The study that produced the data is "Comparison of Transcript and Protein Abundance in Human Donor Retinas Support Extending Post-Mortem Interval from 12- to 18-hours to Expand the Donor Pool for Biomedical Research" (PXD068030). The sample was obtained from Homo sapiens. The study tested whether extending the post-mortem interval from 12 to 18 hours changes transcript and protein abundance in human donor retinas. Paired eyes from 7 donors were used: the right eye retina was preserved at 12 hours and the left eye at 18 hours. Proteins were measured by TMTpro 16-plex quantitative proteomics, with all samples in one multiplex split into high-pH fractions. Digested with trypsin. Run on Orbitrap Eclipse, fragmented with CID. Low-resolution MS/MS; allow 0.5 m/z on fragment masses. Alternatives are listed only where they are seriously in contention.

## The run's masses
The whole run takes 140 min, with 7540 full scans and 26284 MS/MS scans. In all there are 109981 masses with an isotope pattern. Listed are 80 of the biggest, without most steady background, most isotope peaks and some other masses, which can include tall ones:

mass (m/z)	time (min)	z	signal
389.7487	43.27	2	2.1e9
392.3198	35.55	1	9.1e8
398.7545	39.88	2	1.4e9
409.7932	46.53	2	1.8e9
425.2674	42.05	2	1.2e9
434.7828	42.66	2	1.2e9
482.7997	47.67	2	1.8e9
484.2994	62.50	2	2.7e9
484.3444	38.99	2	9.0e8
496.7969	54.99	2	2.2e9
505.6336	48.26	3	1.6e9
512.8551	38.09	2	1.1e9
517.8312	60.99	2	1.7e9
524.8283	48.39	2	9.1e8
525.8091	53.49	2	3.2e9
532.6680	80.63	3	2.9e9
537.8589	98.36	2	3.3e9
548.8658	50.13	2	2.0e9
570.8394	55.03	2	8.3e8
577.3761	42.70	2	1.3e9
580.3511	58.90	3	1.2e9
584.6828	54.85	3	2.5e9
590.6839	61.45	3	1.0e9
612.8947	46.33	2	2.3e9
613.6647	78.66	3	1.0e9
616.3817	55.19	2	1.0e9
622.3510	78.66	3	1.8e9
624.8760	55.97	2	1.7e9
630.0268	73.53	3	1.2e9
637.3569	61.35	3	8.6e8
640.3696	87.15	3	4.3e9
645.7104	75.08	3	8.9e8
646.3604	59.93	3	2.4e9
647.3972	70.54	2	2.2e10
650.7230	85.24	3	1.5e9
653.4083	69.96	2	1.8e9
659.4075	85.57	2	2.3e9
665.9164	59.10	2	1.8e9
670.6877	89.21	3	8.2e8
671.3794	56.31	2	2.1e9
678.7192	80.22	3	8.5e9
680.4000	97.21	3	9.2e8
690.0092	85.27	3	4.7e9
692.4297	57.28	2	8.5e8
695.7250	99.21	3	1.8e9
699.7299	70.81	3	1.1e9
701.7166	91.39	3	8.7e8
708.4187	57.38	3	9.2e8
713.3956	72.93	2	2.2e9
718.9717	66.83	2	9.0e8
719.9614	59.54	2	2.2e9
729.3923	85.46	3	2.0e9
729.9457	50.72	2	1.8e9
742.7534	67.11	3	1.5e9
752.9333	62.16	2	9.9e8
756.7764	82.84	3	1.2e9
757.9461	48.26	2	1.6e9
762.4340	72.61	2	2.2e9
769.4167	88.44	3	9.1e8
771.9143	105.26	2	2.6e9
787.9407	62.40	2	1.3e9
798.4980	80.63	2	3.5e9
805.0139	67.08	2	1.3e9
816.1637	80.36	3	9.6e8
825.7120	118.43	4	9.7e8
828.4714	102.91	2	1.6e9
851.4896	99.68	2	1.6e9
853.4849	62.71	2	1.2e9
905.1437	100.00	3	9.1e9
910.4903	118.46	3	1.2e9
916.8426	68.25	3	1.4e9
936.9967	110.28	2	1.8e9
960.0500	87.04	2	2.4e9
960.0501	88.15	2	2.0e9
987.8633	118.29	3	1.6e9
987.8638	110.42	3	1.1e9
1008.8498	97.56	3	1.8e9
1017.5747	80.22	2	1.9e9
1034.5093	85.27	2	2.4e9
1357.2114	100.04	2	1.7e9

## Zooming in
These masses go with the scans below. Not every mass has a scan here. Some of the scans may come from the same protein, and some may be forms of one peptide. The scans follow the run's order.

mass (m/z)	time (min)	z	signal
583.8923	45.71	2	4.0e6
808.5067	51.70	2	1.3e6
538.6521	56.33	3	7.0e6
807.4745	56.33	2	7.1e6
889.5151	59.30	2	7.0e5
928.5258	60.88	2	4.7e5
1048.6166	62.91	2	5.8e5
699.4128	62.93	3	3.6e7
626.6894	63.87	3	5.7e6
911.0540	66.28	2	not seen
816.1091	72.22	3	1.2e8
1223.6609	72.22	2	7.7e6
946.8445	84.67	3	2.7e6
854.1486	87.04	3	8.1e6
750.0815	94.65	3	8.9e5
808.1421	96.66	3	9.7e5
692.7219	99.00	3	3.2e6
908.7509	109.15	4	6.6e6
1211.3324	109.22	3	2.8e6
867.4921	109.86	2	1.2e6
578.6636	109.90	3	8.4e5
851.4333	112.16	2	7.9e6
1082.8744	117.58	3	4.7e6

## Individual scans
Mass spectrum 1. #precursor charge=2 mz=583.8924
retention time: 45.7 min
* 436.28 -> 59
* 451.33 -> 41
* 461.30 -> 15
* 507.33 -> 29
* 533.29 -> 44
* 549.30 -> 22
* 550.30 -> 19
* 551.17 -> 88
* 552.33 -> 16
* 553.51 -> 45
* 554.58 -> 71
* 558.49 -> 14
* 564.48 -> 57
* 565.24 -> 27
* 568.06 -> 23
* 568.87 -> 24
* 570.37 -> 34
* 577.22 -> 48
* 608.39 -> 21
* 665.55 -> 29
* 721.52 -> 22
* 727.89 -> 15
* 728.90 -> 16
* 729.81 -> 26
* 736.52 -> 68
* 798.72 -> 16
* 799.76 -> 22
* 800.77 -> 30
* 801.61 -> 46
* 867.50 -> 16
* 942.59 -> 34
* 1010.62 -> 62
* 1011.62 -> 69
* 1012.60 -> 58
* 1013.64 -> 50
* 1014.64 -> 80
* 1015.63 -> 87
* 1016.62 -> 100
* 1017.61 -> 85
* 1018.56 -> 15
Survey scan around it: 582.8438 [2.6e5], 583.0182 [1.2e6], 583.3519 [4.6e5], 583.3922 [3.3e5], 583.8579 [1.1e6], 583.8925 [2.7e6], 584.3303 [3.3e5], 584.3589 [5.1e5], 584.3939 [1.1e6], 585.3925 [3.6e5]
Ion assignments: none made
Candidate: no reliable match

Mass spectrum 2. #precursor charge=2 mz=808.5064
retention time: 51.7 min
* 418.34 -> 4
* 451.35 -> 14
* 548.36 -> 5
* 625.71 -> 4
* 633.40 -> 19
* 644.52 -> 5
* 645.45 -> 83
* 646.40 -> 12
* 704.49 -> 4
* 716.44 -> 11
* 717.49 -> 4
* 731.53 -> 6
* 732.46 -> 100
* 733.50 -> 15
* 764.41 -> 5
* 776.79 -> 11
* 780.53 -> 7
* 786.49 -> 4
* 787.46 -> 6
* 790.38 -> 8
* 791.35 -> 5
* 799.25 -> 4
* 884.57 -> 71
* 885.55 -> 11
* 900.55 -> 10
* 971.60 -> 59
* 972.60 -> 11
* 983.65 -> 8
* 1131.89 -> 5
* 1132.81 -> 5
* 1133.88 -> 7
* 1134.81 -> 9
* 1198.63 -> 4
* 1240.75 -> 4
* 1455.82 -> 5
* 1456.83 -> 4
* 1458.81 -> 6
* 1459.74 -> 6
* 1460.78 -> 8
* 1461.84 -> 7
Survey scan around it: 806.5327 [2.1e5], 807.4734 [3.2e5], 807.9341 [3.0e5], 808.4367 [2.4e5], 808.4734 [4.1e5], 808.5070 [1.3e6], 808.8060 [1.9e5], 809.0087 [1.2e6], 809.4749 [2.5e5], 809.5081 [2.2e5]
Ion assignments: 451.35 -> y1 +K[TMTpro] | 548.36 -> y2 +P | 645.45 -> y3 +P | 716.44 -> y4 +A | 787.46 -> y5 +A | 884.57 -> y6 +P | 983.65 -> y7 +V | 1240.75 -> y10 +SGL | 633.40 -> b4 | 732.46 -> b5 +V | 900.55 -> b7 +PA | 971.60 -> b8 +A | 704.49 -> a5 | 646.40 -> y3 13C | 717.49 -> y4 13C | 733.50 -> b5 13C | 885.55 -> y6 13C | 972.60 -> b8 13C
Candidate: [TMTpro]-ASGLVPAAPPK[TMTpro]
Posterior probability: 99%
Protein: Microtubule-associated protein 4 (MAP4, P27816)

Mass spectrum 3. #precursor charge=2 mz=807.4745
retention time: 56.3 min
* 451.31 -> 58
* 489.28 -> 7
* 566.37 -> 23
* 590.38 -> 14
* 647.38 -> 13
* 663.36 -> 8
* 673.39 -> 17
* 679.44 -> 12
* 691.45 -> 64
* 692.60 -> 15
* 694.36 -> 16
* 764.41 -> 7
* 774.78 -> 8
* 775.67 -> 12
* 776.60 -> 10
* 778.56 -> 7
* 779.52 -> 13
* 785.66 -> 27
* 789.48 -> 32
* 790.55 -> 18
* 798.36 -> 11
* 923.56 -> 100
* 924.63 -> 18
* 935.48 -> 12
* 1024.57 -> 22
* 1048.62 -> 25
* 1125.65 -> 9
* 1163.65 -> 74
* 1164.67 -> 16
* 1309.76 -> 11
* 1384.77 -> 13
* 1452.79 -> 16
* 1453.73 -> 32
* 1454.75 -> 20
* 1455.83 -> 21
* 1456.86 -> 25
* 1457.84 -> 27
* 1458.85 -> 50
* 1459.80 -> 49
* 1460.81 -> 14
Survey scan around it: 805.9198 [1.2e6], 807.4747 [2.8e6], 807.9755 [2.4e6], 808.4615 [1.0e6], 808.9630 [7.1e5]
Ion assignments: 451.31 -> y1 +K[TMTpro] | 566.37 -> y2 +D | 679.44 -> y3 +I | 923.56 -> y5 +PF | 1024.57 -> y6 +T | 1125.65 -> y7 +T | 489.28 -> b2 +[TMTpro]-PS | 590.38 -> b3 +T | 691.45 -> b4 +T | 935.48 -> b6 +PF | 1048.62 -> b7 +I | 1163.65 -> b8 +D | 673.39 -> b4-18 | 798.36 -> precursor-18^2+ | 692.60 -> b4 13C | 924.63 -> y5 13C | 1164.67 -> b8 13C
Candidate: [TMTpro]-PSTTPFIDK[TMTpro]
Posterior probability: 99%
Protein: Microtubule-associated protein 4 (MAP4, P27816)

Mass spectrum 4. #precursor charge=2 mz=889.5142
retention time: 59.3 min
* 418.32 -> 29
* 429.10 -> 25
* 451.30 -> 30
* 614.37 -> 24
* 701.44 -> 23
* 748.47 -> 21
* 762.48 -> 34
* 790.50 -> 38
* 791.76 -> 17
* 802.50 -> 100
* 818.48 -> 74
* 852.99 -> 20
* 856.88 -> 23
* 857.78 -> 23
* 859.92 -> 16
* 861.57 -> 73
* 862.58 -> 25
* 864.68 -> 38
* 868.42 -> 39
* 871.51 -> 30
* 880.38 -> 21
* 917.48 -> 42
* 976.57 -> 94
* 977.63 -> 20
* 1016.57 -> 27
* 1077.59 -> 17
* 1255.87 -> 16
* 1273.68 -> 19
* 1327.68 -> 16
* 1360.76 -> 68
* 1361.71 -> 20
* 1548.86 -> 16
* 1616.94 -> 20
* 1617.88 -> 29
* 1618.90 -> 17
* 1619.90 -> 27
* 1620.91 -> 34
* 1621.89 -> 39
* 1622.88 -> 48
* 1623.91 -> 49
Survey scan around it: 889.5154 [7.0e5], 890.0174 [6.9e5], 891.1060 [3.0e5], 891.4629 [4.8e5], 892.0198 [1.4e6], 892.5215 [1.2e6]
Ion assignments: 451.30 -> y1 +K[TMTpro] | 614.37 -> y2 +Y | 701.44 -> y3 +S | 802.50 -> y4 +T | 917.48 -> y5 +D | 1016.57 -> y6 +V | 1273.68 -> y9 +GSL | 1360.76 -> y10 +S | 418.32 -> b1 +[TMTpro]-I | 762.48 -> b5 | 861.57 -> b6 +V | 976.57 -> b7 +D | 1077.59 -> b8 +T | 1327.68 -> b10 +SY | 880.38 -> precursor-18^2+ | 862.58 -> b6 13C | 977.63 -> b7 13C | 1361.71 -> y10 13C
Candidate: [TMTpro]-ISGSLVDTSYK[TMTpro]
Posterior probability: 99%
Protein: Nucleoporin NDC1 (NDC1, Q9BTX1)

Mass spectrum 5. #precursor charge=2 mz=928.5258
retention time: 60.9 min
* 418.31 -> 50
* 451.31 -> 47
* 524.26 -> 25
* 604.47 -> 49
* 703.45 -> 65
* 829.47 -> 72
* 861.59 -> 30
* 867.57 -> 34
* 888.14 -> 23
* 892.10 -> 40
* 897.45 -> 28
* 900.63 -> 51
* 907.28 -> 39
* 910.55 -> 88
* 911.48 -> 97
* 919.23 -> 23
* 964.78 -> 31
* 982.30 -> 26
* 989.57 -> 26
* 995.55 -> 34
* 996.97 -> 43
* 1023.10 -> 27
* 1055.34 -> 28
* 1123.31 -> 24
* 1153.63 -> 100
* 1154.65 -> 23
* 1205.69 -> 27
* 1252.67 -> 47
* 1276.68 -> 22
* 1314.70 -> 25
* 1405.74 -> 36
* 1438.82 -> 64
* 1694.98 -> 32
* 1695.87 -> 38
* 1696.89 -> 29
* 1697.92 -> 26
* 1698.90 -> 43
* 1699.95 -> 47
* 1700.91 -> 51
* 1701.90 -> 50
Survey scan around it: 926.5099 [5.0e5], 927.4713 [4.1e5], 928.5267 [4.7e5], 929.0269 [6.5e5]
Ion assignments: 451.31 -> y1 +K[TMTpro] | 867.57 -> y5 | 995.55 -> y7 +GA | 1153.63 -> y9 +GT | 1252.67 -> y10 +V | 1438.82 -> y11 +W | 418.31 -> b1 +[TMTpro]-L | 604.47 -> b2 +W | 703.45 -> b3 +V | 861.59 -> b5 +GT | 989.57 -> b7 +GA | 1205.69 -> b9 +SE | 1276.68 -> b10 +A | 1405.74 -> b11 +E | 1154.65 -> y9 13C
Candidate: [TMTpro]-LWVGTGASEAEK[TMTpro]
Posterior probability: 99%
Protein: Gelsolin (GSN, P06396)

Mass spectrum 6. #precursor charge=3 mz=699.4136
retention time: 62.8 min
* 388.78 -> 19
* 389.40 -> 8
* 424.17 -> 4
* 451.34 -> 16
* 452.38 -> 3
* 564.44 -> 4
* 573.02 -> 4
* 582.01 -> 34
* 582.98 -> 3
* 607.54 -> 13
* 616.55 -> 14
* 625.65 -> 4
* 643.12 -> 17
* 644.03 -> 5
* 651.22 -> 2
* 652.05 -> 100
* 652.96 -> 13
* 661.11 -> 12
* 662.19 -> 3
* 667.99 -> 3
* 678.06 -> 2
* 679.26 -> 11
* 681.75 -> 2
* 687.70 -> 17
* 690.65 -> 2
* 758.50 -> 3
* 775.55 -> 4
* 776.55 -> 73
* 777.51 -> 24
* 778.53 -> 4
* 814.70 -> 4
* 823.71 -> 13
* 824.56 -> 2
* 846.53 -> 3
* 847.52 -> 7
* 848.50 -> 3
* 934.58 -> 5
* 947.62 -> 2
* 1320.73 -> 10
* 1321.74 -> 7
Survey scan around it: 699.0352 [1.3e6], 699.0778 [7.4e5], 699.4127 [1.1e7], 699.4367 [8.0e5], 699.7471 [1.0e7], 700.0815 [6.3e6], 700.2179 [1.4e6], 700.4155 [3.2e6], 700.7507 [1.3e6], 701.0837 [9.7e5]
Ion assignments: 451.34 -> y1 +K[TMTpro] | 564.44 -> y2 +L | 679.26 -> y3 +D | 776.55 -> y4 +P | 847.52 -> y5 +A | 934.58 -> y6 +S | 775.55 -> b4 | 846.53 -> b5 +A | 947.62 -> b6 +T | 582.01 -> b8^2+ +NT | 1320.73 -> b10 +SA | 661.11 -> b10^2+ | 823.71 -> b13^2+ +PDL | 573.02 -> b8-18^2+ | 616.55 -> b9-18^2+ | 652.05 -> b10-18^2+ | 452.38 -> y1 13C | 777.51 -> y4 13C | 848.50 -> y5 13C
Candidate: [TMTpro]-LSR[Deamidated]LATNTSAPDLK[TMTpro]
Posterior probability: 90%
Protein: Microtubule-associated protein 4 (MAP4, P27816)

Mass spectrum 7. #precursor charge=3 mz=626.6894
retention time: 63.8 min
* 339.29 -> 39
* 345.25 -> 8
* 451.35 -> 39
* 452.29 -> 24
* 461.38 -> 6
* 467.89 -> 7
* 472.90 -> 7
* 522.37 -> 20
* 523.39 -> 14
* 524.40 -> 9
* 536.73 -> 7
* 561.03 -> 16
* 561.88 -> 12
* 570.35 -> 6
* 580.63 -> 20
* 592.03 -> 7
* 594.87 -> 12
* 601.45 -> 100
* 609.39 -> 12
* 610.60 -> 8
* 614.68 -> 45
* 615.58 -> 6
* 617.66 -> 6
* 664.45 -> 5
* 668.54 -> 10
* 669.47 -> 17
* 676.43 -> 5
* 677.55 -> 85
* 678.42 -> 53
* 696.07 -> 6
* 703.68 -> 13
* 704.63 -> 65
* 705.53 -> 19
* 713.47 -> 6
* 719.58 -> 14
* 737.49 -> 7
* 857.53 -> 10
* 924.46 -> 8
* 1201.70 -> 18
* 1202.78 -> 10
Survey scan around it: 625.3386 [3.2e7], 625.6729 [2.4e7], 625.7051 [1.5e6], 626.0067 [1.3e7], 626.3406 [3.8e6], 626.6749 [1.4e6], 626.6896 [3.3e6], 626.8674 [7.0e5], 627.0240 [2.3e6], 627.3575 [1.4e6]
Ion assignments: 451.35 -> y1 +K[TMTpro] | 677.55 -> y3 +PE | 339.29 -> y3^2+ | 467.89 -> y5^2+ +QE | 857.53 -> b4 | 472.90 -> b5^2+ +S | 536.73 -> b6^2+ +Q | 1201.70 -> b7 +E | 601.45 -> b7^2+ | 1202.78 -> b7 13C
Candidate: [TMTpro]-YYLLSQEPEK[TMTpro]
Posterior probability: 99%
Protein: WD repeat-containing protein 17 (WDR17, Q8IZU2)

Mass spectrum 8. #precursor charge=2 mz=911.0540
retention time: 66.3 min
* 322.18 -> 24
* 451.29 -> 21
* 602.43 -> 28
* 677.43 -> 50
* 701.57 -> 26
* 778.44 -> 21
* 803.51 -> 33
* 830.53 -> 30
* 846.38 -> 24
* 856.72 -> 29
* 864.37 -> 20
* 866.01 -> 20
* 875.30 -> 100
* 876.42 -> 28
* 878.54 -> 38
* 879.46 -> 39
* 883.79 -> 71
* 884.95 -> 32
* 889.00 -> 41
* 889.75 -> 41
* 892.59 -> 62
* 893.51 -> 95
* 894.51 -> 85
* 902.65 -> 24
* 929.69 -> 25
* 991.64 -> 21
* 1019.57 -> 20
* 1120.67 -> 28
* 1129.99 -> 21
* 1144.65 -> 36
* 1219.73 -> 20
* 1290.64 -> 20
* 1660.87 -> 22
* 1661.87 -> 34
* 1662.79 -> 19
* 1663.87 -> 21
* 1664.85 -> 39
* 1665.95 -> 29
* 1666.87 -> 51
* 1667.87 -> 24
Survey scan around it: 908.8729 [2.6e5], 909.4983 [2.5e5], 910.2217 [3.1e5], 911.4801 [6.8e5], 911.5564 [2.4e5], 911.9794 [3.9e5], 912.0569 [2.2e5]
Ion assignments: 451.29 -> y1 +K[TMTpro] | 677.43 -> y3 +PE | 778.44 -> y4 +T | 892.59 -> y5 +N | 991.64 -> y6 +V | 1120.67 -> y7 +E | 1219.73 -> y8 +V | 1290.64 -> y9 +A | 602.43 -> b3 +[TMTpro]-LLA | 701.57 -> b4 +V | 830.53 -> b5 +E | 929.69 -> b6 +V | 1144.65 -> b8 +NT
Candidate: [TMTpro]-LLAVEVNTPEK[TMTpro]
Posterior probability: 99%
Protein: Cadherin-related family member 1 (CDHR1, Q96JP9)

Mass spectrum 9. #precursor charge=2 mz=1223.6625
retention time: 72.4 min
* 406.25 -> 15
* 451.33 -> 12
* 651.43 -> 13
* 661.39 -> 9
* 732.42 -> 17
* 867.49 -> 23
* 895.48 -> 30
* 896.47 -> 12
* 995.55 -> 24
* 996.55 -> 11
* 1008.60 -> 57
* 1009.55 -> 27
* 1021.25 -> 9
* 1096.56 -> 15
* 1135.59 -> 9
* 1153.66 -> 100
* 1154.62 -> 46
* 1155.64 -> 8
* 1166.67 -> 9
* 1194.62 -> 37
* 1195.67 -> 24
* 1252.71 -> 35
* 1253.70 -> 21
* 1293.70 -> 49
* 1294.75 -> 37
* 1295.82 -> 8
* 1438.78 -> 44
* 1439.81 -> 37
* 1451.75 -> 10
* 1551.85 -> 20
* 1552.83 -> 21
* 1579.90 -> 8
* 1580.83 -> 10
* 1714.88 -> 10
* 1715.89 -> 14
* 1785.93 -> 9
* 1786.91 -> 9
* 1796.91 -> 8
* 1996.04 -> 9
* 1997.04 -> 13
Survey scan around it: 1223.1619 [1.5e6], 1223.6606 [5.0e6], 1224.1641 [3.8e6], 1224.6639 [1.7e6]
Compared with scan 5, the neutral mass is about 590.27 Da heavier. The peaks in common include scan 5's y1, y5, y7, y9, y10 and y11. Shifted by that mass: that scan's b1 to 1008.60 (b7 here), b2 to 1194.62 (b8 here), b3 to 1293.70 (b9 here), b5 to 1451.75 (b11 here), b7 to 1579.90 (b13 here).
Ion assignments: 451.33 -> y1 +K[TMTpro] | 651.43 -> y3 +AE | 867.49 -> y5 +SE | 995.55 -> y7 +GA | 1096.56 -> y8 +T | 1153.66 -> y9 +G | 1252.71 -> y10 +V | 1438.78 -> y11 +W | 1551.85 -> y12 +L | 1714.88 -> y13 +Y | 1785.93 -> y14 +A | 1021.25 -> y17^2+ +PSA | 406.25 -> b1 +[TMTpro]-T | 661.39 -> b4 +PSA | 732.42 -> b5 +A | 895.48 -> b6 +Y | 1008.60 -> b7 +L | 1194.62 -> b8 +W | 1293.70 -> b9 +V | 1451.75 -> b11 +GT | 1579.90 -> b13 +GA | 1996.04 -> b17 | 1135.59 -> y9-18 | 1166.67 -> a8 | 896.47 -> b6 13C | 996.55 -> y7 13C | 1009.55 -> b7 13C | 1154.62 -> y9 13C | 1195.67 -> b8 13C | 1253.70 -> y10 13C | 1294.75 -> b9 13C | 1439.81 -> y11 13C | 1552.83 -> y12 13C | 1580.83 -> b13 13C | 1786.91 -> y14 13C | 1997.04 -> b17 13C
Candidate: [TMTpro]-TPSAAYLWVGTGASEAEK[TMTpro]
Posterior probability: 99%
Protein: Gelsolin (GSN, P06396)

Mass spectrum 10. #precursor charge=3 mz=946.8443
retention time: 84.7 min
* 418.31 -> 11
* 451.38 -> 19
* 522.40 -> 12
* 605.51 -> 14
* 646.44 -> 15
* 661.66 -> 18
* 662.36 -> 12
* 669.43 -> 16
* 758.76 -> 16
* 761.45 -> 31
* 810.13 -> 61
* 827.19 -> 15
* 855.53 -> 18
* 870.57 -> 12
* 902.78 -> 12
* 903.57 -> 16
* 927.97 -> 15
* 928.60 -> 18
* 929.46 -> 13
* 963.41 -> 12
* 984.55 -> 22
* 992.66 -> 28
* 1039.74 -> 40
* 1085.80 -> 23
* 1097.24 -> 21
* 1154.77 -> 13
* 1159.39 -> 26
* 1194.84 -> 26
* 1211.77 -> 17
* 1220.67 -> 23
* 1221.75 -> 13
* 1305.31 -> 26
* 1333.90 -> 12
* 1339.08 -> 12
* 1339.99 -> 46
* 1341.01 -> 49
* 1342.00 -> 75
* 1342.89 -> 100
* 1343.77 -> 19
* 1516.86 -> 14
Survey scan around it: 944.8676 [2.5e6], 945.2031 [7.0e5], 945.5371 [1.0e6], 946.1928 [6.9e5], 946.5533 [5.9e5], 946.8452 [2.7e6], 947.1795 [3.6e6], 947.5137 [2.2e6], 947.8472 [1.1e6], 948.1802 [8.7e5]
Ion assignments: 451.38 -> y1 +K[TMTpro] | 522.40 -> y2 +A | 669.43 -> y3 +F | 855.53 -> y4 +W | 984.55 -> y5 +E | 810.13 -> y8^2+ +K[TMTpro]SD | 1039.74 -> y13^2+ | 1097.24 -> y14^2+ +D | 1154.77 -> y15^2+ +D | 418.31 -> b1 +[TMTpro]-L | 646.44 -> b3 +LD | 761.45 -> b4 +D | 963.41 -> b6 +AM | 1220.67 -> b9 +AAD | 827.19 -> b10^2+ +K[TMTpro] | 870.57 -> b11^2+ +S | 927.97 -> b12^2+ +D | 992.66 -> b13^2+ +E | 1085.80 -> b14^2+ +W | 1159.39 -> b15^2+ +F | 1194.84 -> b16^2+ +A | 1221.75 -> b9 13C
Candidate: [TMTpro]-LLDDAMAADK[TMTpro]SDEWFAK[TMTpro]
Posterior probability: 99%
Protein: Glyoxalase domain-containing protein 4 (GLOD4, Q9HC38)

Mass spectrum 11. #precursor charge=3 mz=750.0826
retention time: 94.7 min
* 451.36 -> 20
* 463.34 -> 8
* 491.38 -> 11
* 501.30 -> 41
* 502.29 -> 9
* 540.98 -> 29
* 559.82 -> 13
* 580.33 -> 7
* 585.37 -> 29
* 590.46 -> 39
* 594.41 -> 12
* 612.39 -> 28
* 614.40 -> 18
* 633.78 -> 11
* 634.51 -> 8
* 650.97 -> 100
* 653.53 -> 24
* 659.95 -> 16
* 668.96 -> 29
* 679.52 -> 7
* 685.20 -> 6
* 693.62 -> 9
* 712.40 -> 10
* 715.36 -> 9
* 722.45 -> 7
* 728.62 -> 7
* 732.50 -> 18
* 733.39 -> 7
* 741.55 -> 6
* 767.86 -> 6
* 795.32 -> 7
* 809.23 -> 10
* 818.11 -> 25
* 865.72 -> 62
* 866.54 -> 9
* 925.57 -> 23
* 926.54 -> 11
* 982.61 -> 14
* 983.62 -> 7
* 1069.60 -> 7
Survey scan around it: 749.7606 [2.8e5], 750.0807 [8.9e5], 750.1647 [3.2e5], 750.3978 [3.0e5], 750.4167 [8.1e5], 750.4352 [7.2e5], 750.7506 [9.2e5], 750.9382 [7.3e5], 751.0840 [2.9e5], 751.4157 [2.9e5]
Ion assignments: 501.30 -> y4 | 614.40 -> y5 +L | 715.36 -> y6 +T | 925.57 -> y8 +PL | 463.34 -> y8^2+ | 982.61 -> y9 +G | 1069.60 -> y10 +S | 634.51 -> y12^2+ +VV | 795.32 -> b4 | 540.98 -> b6^2+ +WV | 590.46 -> b7^2+ +V | 633.78 -> b8^2+ +S | 818.11 -> b12^2+ | 653.53 -> b9-18^2+ | 865.72 -> b13-18^2+ | 502.29 -> y4 13C | 926.54 -> y8 13C | 983.62 -> y9 13C
Candidate: [TMTpro]-FEDVWVVSGPLTLPQTR
Posterior probability: 99%
Protein: Nuclease EXOG, mitochondrial (EXOG, Q9Y2C4)

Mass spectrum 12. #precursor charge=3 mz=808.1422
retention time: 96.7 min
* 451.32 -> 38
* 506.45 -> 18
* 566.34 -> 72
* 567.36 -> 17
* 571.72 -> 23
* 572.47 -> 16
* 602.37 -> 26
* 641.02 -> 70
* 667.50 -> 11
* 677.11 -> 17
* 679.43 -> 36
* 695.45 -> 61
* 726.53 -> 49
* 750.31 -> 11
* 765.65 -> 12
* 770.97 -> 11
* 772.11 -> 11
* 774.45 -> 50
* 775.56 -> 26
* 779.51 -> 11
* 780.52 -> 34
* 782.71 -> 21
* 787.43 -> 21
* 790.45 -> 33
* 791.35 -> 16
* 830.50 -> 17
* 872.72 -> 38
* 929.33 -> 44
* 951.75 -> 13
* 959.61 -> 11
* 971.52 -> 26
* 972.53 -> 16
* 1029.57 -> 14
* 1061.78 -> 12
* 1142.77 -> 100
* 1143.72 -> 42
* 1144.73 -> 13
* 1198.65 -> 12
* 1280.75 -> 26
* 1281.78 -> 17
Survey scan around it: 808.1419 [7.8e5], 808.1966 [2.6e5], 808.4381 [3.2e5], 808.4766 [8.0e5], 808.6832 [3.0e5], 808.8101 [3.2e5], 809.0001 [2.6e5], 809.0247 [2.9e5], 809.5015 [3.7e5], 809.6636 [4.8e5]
Ion assignments: 451.32 -> y1 +K[TMTpro] | 566.34 -> y2 +D | 679.43 -> y3 +L | 971.52 -> y5 +YE | 1280.75 -> y8 +PIV | 641.02 -> y8^2+ | 774.45 -> b4 | 1029.57 -> b7 +PTG | 1142.77 -> b8 +I | 571.72 -> b8^2+ | 677.11 -> b10^2+ +PI | 872.72 -> b13^2+ +VYE | 929.33 -> b14^2+ +L | 790.45 -> y4-18 | 567.36 -> y2 13C | 775.56 -> b4 13C | 791.35 -> y4-18 13C | 1143.72 -> b8 13C | 1281.78 -> y8 13C
Candidate: [TMTpro]-ELNLPTGIPIVYELDK[TMTpro]
Posterior probability: 99%
Protein: Phosphoglycerate mutase 1 (PGAM1, P18669) (or a close relative)

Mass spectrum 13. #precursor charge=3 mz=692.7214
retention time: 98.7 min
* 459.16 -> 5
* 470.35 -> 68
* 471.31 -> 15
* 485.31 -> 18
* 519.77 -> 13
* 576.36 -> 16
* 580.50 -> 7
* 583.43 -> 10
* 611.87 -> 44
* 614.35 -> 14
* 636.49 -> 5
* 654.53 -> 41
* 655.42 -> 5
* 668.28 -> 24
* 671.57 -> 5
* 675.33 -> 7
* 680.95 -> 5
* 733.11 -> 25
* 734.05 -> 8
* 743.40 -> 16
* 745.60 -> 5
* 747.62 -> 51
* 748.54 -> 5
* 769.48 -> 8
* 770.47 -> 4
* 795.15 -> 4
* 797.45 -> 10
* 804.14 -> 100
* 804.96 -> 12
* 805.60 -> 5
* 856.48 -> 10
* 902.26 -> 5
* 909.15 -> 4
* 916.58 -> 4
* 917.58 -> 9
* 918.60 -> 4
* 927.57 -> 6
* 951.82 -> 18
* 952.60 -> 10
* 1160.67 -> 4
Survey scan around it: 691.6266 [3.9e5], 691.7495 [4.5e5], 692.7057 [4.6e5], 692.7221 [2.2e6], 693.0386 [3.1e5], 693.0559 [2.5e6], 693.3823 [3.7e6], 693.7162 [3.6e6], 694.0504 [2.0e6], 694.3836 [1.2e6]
Ion assignments: 470.35 -> y4 | 583.43 -> y5 +L | 769.48 -> y6 +W | 916.58 -> y7 +M[Oxidation] | 580.50 -> y9^2+ +DQ | 917.58 -> b6 | 1160.67 -> b8 +DQ | 654.53 -> b9^2+ +M[Oxidation] | 747.62 -> b10^2+ +W | 804.14 -> b11^2+ +L | 902.26 -> b13^2+ +PV | 951.82 -> b14^2+ +V | 795.15 -> b11-18^2+ | 471.31 -> y4 13C | 770.47 -> y6 13C | 918.60 -> b6 13C
Candidate: [TMTpro]-TVLDAIDQM[Oxidation]WLPVVR
Posterior probability: 99%
Protein: Phosphoglycerate mutase 1 (PGAM1, P18669) (or a close relative)

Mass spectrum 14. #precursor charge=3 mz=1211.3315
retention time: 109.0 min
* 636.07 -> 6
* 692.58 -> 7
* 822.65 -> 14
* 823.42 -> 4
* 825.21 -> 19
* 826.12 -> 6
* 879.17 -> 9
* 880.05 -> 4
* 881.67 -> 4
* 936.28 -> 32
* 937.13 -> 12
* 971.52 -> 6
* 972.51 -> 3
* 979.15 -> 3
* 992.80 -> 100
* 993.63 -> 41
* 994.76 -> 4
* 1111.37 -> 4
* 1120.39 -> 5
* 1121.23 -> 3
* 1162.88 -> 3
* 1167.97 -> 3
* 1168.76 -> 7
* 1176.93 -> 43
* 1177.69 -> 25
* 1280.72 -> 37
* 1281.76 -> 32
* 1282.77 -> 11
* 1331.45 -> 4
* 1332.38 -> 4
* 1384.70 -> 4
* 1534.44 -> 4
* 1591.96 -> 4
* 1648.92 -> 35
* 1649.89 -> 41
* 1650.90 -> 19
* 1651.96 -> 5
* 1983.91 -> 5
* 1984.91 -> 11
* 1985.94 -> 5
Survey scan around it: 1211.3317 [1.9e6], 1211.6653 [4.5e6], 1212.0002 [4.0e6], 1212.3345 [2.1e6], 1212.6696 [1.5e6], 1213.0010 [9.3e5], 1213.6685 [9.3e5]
Relative to scan 12, this peptide measures about 1209.57 Da heavier. Shared peaks include scan 12's y5 and y8. Shifted by that mass, divided by the ion's charge: scan 12's b4 to 1983.91 (b15 here), b8^2+ to 1176.93 (b19^2+ here).
Ion assignments: 971.52 -> y5 | 1280.72 -> y8 +PIV | 1648.92 -> y12 | 825.21 -> y12^2+ | 881.67 -> y13^2+ +L | 636.07 -> b9^2+ | 692.58 -> b10^2+ +I | 822.65 -> b12^2+ +ME | 879.17 -> b13^2+ +L | 936.28 -> b14^2+ +N | 1983.91 -> b15 +L | 992.80 -> b15^2+ | 1120.39 -> b18^2+ +PTG | 1176.93 -> b19^2+ +I | 1331.45 -> b22^2+ +PIV | 972.51 -> y5 13C | 1281.76 -> y8 13C | 1649.89 -> y12 13C
Candidate: [TMTpro]-HLEGLSEEAIMELNLPTGIPIVYELDK[TMTpro]
Posterior probability: 90%
Protein: Phosphoglycerate mutase 1 (PGAM1, P18669)

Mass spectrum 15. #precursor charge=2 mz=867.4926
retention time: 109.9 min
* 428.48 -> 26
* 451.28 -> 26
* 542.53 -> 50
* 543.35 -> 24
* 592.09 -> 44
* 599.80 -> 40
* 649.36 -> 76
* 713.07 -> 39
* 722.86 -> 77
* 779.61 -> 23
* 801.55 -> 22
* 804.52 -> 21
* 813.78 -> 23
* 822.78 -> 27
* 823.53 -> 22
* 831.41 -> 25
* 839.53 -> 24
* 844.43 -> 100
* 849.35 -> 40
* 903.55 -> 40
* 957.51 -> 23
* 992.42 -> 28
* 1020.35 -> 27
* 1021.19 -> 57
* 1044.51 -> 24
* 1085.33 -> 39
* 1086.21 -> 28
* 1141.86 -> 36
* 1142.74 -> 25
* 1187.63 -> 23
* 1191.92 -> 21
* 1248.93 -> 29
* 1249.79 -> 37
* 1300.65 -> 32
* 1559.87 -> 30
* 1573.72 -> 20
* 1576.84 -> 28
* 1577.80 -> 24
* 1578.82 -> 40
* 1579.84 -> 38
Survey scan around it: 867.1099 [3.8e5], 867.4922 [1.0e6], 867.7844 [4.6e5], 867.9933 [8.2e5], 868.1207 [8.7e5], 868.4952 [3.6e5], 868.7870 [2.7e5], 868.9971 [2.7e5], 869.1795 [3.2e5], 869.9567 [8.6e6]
Ion assignments: 831.41 -> y6 | 1187.63 -> y10 | 1300.65 -> y11 +L | 804.52 -> b5 | 903.55 -> b6 +V | 1559.87 -> b11
Candidate: [TMTpro]-ELGSLVWELLDR
Posterior probability: 90%
Protein: NADPH-dependent diflavin oxidoreductase 1 (NDOR1, Q9UHB4)

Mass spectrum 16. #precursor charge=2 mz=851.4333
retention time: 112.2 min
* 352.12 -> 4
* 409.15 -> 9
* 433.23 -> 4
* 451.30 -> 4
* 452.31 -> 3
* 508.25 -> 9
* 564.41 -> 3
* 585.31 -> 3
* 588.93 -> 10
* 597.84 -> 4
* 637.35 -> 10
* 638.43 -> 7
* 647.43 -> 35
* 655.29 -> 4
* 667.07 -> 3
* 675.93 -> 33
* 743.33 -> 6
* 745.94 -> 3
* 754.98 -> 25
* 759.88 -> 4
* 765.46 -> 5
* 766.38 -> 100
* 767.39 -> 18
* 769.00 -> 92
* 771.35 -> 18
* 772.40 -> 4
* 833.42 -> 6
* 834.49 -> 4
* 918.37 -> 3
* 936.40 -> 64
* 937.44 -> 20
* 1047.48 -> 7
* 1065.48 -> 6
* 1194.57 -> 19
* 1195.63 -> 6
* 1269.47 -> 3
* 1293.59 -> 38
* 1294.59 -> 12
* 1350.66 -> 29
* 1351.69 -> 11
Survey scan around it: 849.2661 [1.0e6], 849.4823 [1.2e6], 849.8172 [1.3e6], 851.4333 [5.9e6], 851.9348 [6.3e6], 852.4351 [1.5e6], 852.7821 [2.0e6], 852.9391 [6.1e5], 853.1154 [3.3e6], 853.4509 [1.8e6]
Ion assignments: 352.12 -> y2 +WF | 409.15 -> y3 +G | 508.25 -> y4 +V | 655.29 -> y5 +F | 936.40 -> y8 +PPS | 1065.48 -> y9 +E | 1269.47 -> y11 +GF | 433.23 -> b1 +[TMTpro]-Q | 637.35 -> b3 +GF | 766.38 -> b4 +E | 1194.57 -> b8 | 1293.59 -> b9 +V | 1350.66 -> b10 +G | 918.37 -> y8-18 | 767.39 -> b4 13C | 937.44 -> y8 13C | 1195.63 -> b8 13C | 1294.59 -> b9 13C | 1351.69 -> b10 13C
Candidate: [TMTpro]-QGFEPPSFVGWF
Posterior probability: 99%
Protein: Gelsolin (GSN, P06396)

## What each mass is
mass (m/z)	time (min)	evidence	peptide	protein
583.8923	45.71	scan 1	not assigned	-
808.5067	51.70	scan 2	[TMTpro]-ASGLVPAAPPK[TMTpro]	MAP4
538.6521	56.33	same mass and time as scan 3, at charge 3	[TMTpro]-PSTTPFIDK[TMTpro]	MAP4
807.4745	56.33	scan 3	[TMTpro]-PSTTPFIDK[TMTpro]	MAP4
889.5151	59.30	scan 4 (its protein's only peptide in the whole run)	[TMTpro]-ISGSLVDTSYK[TMTpro]	NDC1 (rests on one peptide)
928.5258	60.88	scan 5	[TMTpro]-LWVGTGASEAEK[TMTpro]	GSN
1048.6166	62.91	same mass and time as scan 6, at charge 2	[TMTpro]-LSR[Deamidated]LATNTSAPDLK[TMTpro]	MAP4
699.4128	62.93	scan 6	[TMTpro]-LSR[Deamidated]LATNTSAPDLK[TMTpro]	MAP4
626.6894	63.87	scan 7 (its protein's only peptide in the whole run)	[TMTpro]-YYLLSQEPEK[TMTpro]	WDR17 (rests on one peptide)
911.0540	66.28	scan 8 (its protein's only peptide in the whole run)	[TMTpro]-LLAVEVNTPEK[TMTpro]	CDHR1 (rests on one peptide)
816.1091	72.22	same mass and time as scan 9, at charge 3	[TMTpro]-TPSAAYLWVGTGASEAEK[TMTpro]	GSN
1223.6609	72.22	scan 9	[TMTpro]-TPSAAYLWVGTGASEAEK[TMTpro]	GSN
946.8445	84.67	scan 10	[TMTpro]-LLDDAMAADK[TMTpro]SDEWFAK[TMTpro]	GLOD4
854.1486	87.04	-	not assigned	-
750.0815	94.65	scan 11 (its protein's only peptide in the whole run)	[TMTpro]-FEDVWVVSGPLTLPQTR	EXOG (rests on one peptide)
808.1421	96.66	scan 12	[TMTpro]-ELNLPTGIPIVYELDK[TMTpro]	PGAM1 (or a close relative)
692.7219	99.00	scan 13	[TMTpro]-TVLDAIDQM[Oxidation]WLPVVR	PGAM1 (or a close relative)
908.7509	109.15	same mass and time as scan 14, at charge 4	[TMTpro]-HLEGLSEEAIMELNLPTGIPIVYELDK[TMTpro]	PGAM1
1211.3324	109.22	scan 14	[TMTpro]-HLEGLSEEAIMELNLPTGIPIVYELDK[TMTpro]	PGAM1
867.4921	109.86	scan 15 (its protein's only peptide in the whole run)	[TMTpro]-ELGSLVWELLDR	NDOR1 (rests on one peptide)
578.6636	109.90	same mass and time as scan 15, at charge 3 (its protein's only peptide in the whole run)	[TMTpro]-ELGSLVWELLDR	NDOR1 (rests on one peptide)
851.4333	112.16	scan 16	[TMTpro]-QGFEPPSFVGWF	GSN
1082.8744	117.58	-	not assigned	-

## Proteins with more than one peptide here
- Scans 2, 3 and 6: 3 peptides of Microtubule-associated protein 4 (MAP4, P27816). These scans cover residues 744-754, 898-906 and 920-933 of its 1152 residues.
- Scans 5, 9 and 16: 3 peptides of Gelsolin (GSN, P06396). These scans cover residues 598-615 and 749-760 of its 782 residues.
- Scans 12, 13 and 14: 3 peptides of Phosphoglycerate mutase 1 (PGAM1, P18669). These scans cover residues 69-83 and 196-222 of its 254 residues. 2 of the peptides could also come from a close relative.